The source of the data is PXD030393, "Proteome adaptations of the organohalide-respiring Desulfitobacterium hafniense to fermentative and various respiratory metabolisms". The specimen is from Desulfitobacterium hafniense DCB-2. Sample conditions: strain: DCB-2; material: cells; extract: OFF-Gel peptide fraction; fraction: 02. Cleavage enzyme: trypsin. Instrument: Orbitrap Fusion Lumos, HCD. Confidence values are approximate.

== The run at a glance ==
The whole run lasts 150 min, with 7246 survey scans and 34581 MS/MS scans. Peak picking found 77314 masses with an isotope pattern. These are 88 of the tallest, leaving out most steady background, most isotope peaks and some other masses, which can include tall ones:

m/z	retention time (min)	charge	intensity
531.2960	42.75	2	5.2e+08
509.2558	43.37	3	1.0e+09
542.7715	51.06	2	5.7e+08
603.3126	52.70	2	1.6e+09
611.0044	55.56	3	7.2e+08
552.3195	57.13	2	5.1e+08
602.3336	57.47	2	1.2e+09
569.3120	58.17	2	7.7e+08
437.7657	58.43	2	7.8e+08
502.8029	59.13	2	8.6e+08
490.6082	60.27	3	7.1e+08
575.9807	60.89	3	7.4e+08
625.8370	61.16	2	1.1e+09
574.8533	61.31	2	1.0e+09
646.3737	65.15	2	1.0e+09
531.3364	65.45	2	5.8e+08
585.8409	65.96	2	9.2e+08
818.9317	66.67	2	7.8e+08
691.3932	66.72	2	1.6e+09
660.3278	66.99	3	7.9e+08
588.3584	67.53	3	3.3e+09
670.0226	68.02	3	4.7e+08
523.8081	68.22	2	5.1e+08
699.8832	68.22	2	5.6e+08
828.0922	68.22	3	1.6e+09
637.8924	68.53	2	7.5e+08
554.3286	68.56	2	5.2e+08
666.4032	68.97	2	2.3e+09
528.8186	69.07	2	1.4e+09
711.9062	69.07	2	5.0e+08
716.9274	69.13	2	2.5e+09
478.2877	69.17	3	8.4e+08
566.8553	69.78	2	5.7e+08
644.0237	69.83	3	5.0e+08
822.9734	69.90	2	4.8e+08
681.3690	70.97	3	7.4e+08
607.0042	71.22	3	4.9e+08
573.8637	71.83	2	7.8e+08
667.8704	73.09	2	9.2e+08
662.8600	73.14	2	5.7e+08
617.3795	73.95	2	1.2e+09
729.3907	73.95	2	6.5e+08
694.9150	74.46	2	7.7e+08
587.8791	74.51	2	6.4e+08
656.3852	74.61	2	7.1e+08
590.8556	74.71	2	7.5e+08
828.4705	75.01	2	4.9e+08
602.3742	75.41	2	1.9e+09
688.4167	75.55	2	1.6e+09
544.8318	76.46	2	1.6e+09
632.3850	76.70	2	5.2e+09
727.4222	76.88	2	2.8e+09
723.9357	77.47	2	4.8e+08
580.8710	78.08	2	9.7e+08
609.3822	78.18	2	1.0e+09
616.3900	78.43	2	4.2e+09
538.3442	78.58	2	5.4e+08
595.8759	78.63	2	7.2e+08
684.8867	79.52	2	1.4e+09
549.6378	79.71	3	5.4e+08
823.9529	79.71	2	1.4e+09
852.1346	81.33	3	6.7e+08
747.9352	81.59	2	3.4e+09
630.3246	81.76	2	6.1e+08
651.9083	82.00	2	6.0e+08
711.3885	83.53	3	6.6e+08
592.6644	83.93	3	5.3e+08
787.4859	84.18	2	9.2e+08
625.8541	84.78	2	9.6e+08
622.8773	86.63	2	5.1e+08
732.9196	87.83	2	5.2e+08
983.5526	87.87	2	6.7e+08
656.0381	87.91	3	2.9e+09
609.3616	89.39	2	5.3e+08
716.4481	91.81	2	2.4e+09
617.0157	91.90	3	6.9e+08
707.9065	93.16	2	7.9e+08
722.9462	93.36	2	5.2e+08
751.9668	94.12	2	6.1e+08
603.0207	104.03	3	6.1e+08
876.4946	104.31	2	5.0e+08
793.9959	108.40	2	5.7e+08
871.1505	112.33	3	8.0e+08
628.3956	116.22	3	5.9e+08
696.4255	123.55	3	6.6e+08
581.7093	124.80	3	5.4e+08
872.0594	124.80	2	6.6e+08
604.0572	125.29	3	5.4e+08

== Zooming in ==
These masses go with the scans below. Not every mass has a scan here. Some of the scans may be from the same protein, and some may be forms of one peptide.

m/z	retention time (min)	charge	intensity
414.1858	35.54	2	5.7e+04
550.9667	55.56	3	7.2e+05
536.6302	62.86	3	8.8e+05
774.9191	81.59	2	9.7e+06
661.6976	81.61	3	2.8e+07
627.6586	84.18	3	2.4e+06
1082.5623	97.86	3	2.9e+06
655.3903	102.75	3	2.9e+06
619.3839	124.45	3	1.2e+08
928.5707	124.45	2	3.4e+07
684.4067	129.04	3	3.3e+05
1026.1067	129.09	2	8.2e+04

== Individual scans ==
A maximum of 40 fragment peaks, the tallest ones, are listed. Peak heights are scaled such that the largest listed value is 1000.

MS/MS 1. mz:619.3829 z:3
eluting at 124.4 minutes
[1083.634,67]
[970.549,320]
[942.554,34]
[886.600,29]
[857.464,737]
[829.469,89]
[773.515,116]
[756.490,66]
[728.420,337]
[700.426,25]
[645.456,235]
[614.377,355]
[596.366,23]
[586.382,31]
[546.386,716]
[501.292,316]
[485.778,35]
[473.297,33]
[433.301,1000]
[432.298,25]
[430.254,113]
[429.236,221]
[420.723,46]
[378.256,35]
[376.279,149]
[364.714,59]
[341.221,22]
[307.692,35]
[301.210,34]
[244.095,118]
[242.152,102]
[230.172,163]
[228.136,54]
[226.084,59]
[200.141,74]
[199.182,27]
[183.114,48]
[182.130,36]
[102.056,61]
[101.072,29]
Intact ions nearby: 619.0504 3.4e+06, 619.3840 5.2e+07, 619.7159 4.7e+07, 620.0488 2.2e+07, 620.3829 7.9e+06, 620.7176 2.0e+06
Candidate sequences:
1) (+229.16)-AEALNELIQVLGK(+229.16) (prob. 99%)
Ion assignments: y1+ = 376.279, y2+ = 433.301, y3+ = 546.386, y4+ = 645.456, y5+ = 773.515, y6+ = 886.600, b1+ = 301.210, b2+ = 430.254, b3+ = 501.292, b4+ = 614.377, b5+ = 728.420, b6+ = 857.464, b7+ = 970.549, b8+ = 1083.634, y5-NH3+ = 756.490, b4-H2O+ = 596.366, a3+ = 473.297, a4+ = 586.382, a5+ = 700.426, a6+ = 829.469, a7+ = 942.554, LN-CO internal = 200.141, NE-H2O internal = 226.084, LN internal = 228.136, IQ internal = 242.152, NE internal = 244.095, IQV internal = 341.221, Q immonium = 101.072, E immonium = 102.056, cleaved tag = 230.172

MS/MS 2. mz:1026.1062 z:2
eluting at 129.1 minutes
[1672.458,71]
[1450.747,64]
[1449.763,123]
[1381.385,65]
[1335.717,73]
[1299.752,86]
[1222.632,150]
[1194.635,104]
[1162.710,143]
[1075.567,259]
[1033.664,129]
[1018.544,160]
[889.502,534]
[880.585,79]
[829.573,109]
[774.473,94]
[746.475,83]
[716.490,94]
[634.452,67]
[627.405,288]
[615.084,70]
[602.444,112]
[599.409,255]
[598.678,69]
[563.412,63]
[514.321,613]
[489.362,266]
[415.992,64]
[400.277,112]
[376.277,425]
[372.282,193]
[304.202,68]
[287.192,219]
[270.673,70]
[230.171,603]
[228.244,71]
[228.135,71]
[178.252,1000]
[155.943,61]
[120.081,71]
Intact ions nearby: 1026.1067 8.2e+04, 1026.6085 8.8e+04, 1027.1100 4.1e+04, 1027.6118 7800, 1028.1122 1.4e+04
Candidate sequences:
1) (+229.16)-GLNIFDEGFLNLLK(+229.16) (prob. 99%)
Ion assignments: y1+ = 376.277, y2+ = 489.362, y3+ = 602.444, y4+ = 716.490, y5+ = 829.573, y7+ = 1033.664, y8+ = 1162.710, b1+ = 287.192, b2+ = 400.277, b3+ = 514.321, b4+ = 627.405, b5+ = 774.473, b6+ = 889.502, b7+ = 1018.544, b8+ = 1075.567, b9+ = 1222.632, b10+ = 1335.717, b11+ = 1449.763, a2+ = 372.282, a4+ = 599.409, a5+ = 746.475, a9+ = 1194.635, LN internal = 228.135, F immonium = 120.081, cleaved tag = 230.171

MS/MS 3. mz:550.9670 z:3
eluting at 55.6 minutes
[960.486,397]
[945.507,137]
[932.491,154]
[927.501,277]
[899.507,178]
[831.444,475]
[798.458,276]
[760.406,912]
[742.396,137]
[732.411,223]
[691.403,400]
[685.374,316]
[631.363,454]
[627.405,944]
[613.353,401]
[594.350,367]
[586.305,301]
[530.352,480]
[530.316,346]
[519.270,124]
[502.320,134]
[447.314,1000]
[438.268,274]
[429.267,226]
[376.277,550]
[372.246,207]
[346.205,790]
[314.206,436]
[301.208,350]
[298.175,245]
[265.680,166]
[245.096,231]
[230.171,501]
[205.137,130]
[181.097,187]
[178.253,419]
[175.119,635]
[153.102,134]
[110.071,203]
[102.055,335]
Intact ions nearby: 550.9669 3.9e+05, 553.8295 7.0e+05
Candidate sequences:
1) (+229.16)-AAGTTEAEPM(+15.99)AK(+229.16) (prob. 99%)
Ion assignments: y1+ = 376.277, y2+ = 447.314, y3+ = 594.350, y4+ = 691.403, y4++ = 346.205, b1+ = 301.208, b2+ = 372.246, b3+ = 429.267, b4+ = 530.316, b5+ = 631.363, b6+ = 760.406, b7+ = 831.444, b8+ = 960.486, y3-CH4SO+ = 530.352, y4-CH4SO+ = 627.405, y4-CH4SO++ = 314.206, b5-H2O+ = 613.353, b6-H2O+ = 742.396, a4+ = 502.320, a6+ = 732.411, a8+ = 932.491, PM(+15.99) internal = 245.096, E immonium = 102.055, cleaved tag = 230.171

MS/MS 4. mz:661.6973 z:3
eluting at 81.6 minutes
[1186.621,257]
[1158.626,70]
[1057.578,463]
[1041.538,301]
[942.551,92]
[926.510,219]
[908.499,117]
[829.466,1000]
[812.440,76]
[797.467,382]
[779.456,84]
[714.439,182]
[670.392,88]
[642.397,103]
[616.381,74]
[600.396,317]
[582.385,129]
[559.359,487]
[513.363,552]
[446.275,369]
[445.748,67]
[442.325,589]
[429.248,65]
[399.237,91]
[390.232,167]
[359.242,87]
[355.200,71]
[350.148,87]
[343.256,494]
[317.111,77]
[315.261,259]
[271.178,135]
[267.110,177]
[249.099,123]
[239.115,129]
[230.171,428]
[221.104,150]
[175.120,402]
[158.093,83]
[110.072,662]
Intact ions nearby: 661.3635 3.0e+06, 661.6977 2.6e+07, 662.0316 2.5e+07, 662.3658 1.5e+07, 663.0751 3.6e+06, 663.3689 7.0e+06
Candidate sequences:
1) (+229.16)-IVASNDLDEHTISAIR (prob. 99%)
Ion assignments: y1+ = 175.120, y3+ = 359.242, y4+ = 446.275, y5+ = 559.359, y7+ = 797.467, y7++ = 399.237, y8+ = 926.510, y9+ = 1041.538, b1+ = 343.256, b2+ = 442.325, b3+ = 513.363, b4+ = 600.396, b5+ = 714.439, b6+ = 829.466, b7+ = 942.551, b8+ = 1057.578, b9+ = 1186.621, y1-NH3+ = 158.093, y2-NH3+ = 271.178, y4-NH3+ = 429.248, y6-H2O+ = 642.397, y7-H2O+ = 779.456, y7-H2O++ = 390.232, y8-H2O+ = 908.499, b4-H2O+ = 582.385, b6-NH3+ = 812.440, a1+ = 315.261, a9+ = 1158.626, HT-H2O internal = 221.104, HT internal = 239.115, EH-H2O internal = 249.099, EH internal = 267.110, SND internal = 317.111, H immonium = 110.072, cleaved tag = 230.171

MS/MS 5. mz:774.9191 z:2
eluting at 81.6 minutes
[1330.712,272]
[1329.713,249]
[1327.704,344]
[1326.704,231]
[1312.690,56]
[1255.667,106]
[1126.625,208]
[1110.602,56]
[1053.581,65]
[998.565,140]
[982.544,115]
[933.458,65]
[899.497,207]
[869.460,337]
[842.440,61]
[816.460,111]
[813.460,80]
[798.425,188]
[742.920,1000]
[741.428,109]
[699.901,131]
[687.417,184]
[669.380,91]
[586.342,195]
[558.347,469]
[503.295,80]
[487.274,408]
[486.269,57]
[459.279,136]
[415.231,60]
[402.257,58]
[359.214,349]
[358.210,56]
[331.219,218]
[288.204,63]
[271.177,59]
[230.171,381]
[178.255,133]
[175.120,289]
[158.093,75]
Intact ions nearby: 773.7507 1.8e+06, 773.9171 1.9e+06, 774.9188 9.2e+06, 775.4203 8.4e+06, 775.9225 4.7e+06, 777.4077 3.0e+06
Candidate sequences:
1) (+229.16)-EQVM(+15.99)EAIAGSLR (prob. 99%)
Ion assignments: y1+ = 175.120, y2+ = 288.204, y5+ = 503.295, y7+ = 687.417, y8+ = 816.460, b1+ = 359.214, b2+ = 487.274, b3+ = 586.342, b6+ = 933.458, y1-NH3+ = 158.093, y2-NH3+ = 271.177, y3-NH3+ = 358.210, y4-NH3+ = 415.231, y5-NH3+ = 486.269, y9-CH4SO+ = 899.497, y10-CH4SO+ = 998.565, y11-CH4SO+ = 1126.625, b4-CH4SO+ = 669.380, b5-CH4SO+ = 798.425, b6-CH4SO+ = 869.460, b7-CH4SO+ = 982.544, b8-CH4SO+ = 1053.581, b9-CH4SO+ = 1110.602, a1+ = 331.219, a2+ = 459.279, a3+ = 558.347, precursor-CH4SO++ = 742.920, cleaved tag = 230.171

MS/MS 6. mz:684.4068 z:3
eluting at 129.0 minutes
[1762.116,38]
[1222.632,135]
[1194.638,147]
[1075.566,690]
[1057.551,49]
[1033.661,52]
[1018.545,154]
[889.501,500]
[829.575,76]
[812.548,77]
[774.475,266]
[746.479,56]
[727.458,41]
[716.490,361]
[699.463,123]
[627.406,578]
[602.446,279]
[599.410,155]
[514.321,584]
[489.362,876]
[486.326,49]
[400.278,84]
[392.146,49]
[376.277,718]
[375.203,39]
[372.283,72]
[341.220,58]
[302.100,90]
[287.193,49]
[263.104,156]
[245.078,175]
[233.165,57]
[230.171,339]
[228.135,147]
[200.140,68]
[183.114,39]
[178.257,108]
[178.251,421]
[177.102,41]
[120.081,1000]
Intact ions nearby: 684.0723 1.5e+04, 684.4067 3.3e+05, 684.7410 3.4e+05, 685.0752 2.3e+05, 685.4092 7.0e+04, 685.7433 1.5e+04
The same neutral mass as scan 2, at another charge and at about the same time. The peaks in common include that scan's b8+, b9+, y1+, y2+, y3+, y4+, y5+ and y7+.
Candidate sequences:
1) (+229.16)-GLNIFDEGFLNLLK(+229.16) (prob. 99%)
Ion assignments: y1+ = 376.277, y2+ = 489.362, y3+ = 602.446, y4+ = 716.490, y5+ = 829.575, y7+ = 1033.661, b1+ = 287.193, b2+ = 400.278, b3+ = 514.321, b4+ = 627.406, b5+ = 774.475, b6+ = 889.501, b7+ = 1018.545, b8+ = 1075.566, b9+ = 1222.632, y4-NH3+ = 699.463, y5-NH3+ = 812.548, b8-H2O+ = 1057.551, a2+ = 372.283, a3+ = 486.326, a4+ = 599.410, a5+ = 746.479, a9+ = 1194.638, LN-CO internal = 200.140, LN internal = 228.135, DE internal = 245.078, FD internal = 263.104, DEG internal = 302.100, LNI internal = 341.220, NIF internal = 375.203, FDE internal = 392.146, F immonium = 120.081, cleaved tag = 230.171

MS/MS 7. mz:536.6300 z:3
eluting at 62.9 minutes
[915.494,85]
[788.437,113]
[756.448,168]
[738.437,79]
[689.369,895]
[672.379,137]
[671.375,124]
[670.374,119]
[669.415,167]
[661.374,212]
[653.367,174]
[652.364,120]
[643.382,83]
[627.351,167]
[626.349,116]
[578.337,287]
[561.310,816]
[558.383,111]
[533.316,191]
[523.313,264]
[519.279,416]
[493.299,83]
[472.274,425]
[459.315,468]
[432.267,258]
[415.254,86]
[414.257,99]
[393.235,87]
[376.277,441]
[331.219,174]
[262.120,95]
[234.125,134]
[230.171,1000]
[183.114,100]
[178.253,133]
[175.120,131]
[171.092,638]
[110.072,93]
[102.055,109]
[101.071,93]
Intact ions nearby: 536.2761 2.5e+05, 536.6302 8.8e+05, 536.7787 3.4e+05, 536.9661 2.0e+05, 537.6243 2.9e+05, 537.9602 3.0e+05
Candidate sequences:
1) (+229.16)-TTEQVS(-18.01)EVM(+15.99)K(+229.16) (prob. 45%)
2) (+229.16)-TTEQVSE(-18.01)VM(+15.99)K(+229.16) (prob. 40%)
Ion assignments, taking the likeliest candidate: y1+ = 376.277, y2+ = 523.313, b1+ = 331.219, b2+ = 432.267, b3+ = 561.310, b4+ = 689.369, b5+ = 788.437, y2-CH4SO+ = 459.315, y3-CH4SO+ = 558.383, y5-CH4SO+ = 756.448, b2-H2O+ = 414.257, a3+ = 533.316, a4+ = 661.374, Q immonium = 101.071, E immonium = 102.055, cleaved tag = 230.171

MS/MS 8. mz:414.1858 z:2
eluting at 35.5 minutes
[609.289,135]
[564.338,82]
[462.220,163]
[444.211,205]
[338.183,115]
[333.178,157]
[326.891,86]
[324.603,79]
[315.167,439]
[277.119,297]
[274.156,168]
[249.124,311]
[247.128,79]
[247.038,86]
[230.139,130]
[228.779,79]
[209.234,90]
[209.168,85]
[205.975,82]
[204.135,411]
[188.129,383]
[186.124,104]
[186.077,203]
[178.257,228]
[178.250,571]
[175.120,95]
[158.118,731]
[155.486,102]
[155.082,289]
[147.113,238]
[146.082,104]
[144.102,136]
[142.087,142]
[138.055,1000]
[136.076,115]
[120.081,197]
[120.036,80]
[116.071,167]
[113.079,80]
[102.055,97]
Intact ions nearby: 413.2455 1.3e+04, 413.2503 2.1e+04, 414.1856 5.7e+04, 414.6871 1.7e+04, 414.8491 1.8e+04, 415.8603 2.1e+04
Candidate sequences: none found

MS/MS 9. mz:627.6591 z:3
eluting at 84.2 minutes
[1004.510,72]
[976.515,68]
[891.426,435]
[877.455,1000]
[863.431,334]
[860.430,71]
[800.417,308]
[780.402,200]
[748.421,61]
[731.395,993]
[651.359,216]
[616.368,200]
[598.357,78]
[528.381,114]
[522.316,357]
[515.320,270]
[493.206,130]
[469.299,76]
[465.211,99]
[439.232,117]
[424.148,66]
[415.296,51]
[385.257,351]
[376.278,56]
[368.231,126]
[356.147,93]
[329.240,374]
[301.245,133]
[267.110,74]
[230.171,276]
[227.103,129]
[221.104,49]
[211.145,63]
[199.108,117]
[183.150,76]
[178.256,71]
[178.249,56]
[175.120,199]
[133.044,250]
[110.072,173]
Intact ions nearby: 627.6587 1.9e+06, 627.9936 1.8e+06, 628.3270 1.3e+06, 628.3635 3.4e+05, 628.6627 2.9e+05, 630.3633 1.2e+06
Candidate sequences:
1) (+229.16)-VWTDC(+57.02)LPEEHPLR (prob. 99%)
Ion assignments: y1+ = 175.120, y3+ = 385.257, y4+ = 522.316, y5+ = 651.359, y6+ = 780.402, y7+ = 877.455, y7++ = 439.232, b1+ = 329.240, b2+ = 515.320, b3+ = 616.368, b4+ = 731.395, b5+ = 891.426, b6+ = 1004.510, y3-NH3+ = 368.231, y7-NH3+ = 860.430, b3-H2O+ = 598.357, a1+ = 301.245, a5+ = 863.431, a6+ = 976.515, LP-CO internal = 183.150, PE-CO internal = 199.108, LP internal = 211.145, PE internal = 227.103, EH internal = 267.110, PEE internal = 356.147, PEEH internal = 493.206, H immonium = 110.072, C(cam) immonium = 133.044, cleaved tag = 230.171

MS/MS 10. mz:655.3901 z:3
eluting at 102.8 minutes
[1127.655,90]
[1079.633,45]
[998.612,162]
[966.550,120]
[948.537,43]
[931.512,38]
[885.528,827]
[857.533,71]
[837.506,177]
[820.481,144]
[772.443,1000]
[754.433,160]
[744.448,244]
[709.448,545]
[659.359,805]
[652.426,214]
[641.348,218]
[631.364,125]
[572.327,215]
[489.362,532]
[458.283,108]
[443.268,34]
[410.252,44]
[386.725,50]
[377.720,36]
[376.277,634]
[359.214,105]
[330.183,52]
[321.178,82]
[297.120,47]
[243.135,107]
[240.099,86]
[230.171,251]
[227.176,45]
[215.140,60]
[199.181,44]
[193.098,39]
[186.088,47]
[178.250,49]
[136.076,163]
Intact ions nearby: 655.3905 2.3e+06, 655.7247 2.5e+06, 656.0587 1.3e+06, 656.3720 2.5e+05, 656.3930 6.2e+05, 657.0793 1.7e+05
Candidate sequences:
1) (+229.16)-EVNSLLLEQGYLK(+229.16) (prob. 99%)
Ion assignments: y1+ = 376.277, y2+ = 489.362, y3+ = 652.426, y4+ = 709.448, y5+ = 837.506, y6+ = 966.550, y7+ = 1079.633, b1+ = 359.214, b2+ = 458.283, b3+ = 572.327, b4+ = 659.359, b5+ = 772.443, b6+ = 885.528, b7+ = 998.612, b8+ = 1127.655, y5-NH3+ = 820.481, y6-H2O+ = 948.537, b4-H2O+ = 641.348, b5-H2O+ = 754.433, a4+ = 631.364, a5+ = 744.448, a6+ = 857.533, QG internal = 186.088, LL-CO internal = 199.181, LE-CO internal = 215.140, LL internal = 227.176, LE internal = 243.135, Y immonium = 136.076, cleaved tag = 230.171

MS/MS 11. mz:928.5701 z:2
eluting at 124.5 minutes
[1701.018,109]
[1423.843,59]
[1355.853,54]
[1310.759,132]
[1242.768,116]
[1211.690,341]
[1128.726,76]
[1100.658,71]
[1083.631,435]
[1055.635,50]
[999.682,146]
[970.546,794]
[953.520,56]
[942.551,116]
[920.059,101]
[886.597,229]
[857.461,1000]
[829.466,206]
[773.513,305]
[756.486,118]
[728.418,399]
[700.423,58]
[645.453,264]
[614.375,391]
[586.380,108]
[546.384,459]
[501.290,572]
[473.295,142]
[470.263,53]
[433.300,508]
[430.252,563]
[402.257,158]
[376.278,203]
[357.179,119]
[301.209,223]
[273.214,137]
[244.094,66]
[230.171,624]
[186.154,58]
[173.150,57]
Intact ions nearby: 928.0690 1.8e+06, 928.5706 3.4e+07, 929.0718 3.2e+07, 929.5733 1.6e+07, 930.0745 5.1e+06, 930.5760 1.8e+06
Same neutral mass as scan 1, at another charge and at about the same time. Shared peaks include scan 1's b7+, b8+, y1+, y2+, y3+, y4+, y5+ and y6+.
Candidate sequences:
1) (+229.16)-AEALNELIQVLGK(+229.16) (prob. 99%)
Ion assignments: y1+ = 376.278, y2+ = 433.300, y3+ = 546.384, y4+ = 645.453, y5+ = 773.513, y6+ = 886.597, y7+ = 999.682, y8+ = 1128.726, y9+ = 1242.768, y10+ = 1355.853, b1+ = 301.209, b2+ = 430.252, b3+ = 501.290, b4+ = 614.375, b5+ = 728.418, b6+ = 857.461, b7+ = 970.546, b8+ = 1083.631, b9+ = 1211.690, b10+ = 1310.759, b11+ = 1423.843, y5-NH3+ = 756.486, b7-NH3+ = 953.520, a1+ = 273.214, a2+ = 402.257, a3+ = 473.295, a4+ = 586.380, a5+ = 700.423, a6+ = 829.466, a7+ = 942.551, a8+ = 1055.635, precursor-NH3++ = 920.059, NE internal = 244.094, LNE internal = 357.179, LNEL internal = 470.263, cleaved tag = 230.171

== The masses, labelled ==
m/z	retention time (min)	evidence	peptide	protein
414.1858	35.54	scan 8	no label	-
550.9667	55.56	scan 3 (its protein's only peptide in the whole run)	(+229.16)-AAGTTEAEPM(+15.99)AK(+229.16)	Peptidase M56 BlaR1 (B8FW09) (rests on one peptide)
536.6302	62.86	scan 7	(+229.16)-TTEQVS(-18.01)EVM(+15.99)K(+229.16) (site uncertain)	FAD linked oxidase domain protein (B8FWM1)
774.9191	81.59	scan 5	(+229.16)-EQVM(+15.99)EAIAGSLR	Cobalamin (Vitamin B12) biosynthesis CbiG protein (B8G237)
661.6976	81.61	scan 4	(+229.16)-IVASNDLDEHTISAIR	Nicotinate phosphoribosyltransferase (B8FWX4)
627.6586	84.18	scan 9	(+229.16)-VWTDC(+57.02)LPEEHPLR	Cobalamin (Vitamin B12) biosynthesis CbiG protein (B8G237)
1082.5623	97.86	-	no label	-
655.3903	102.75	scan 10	(+229.16)-EVNSLLLEQGYLK(+229.16)	Cobalamin (Vitamin B12) biosynthesis CbiG protein (B8G237)
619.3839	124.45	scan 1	(+229.16)-AEALNELIQVLGK(+229.16)	FAD linked oxidase domain protein (B8FWM1)
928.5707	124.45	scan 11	(+229.16)-AEALNELIQVLGK(+229.16)	FAD linked oxidase domain protein (B8FWM1)
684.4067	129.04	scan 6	(+229.16)-GLNIFDEGFLNLLK(+229.16)	Nicotinate phosphoribosyltransferase (B8FWX4)
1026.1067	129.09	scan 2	(+229.16)-GLNIFDEGFLNLLK(+229.16)	Nicotinate phosphoribosyltransferase (B8FWX4)

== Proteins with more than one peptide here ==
- Scans 1, 7 and 11: 2 peptides of FAD linked oxidase domain protein (Dhaf_4518, B8FWM1). These scans cover residues 4-16 and 50-59 of its 462 residues.
- Scans 2, 4 and 6: 2 peptides of Nicotinate phosphoribosyltransferase (Dhaf_0797, B8FWX4). These scans cover residues 72-85 and 285-300 of its 485 residues.
- Scans 5, 9 and 10: 3 peptides of Cobalamin (Vitamin B12) biosynthesis CbiG protein (Dhaf_1299, B8G237). These scans cover residues 173-198 and 266-277 of its 379 residues.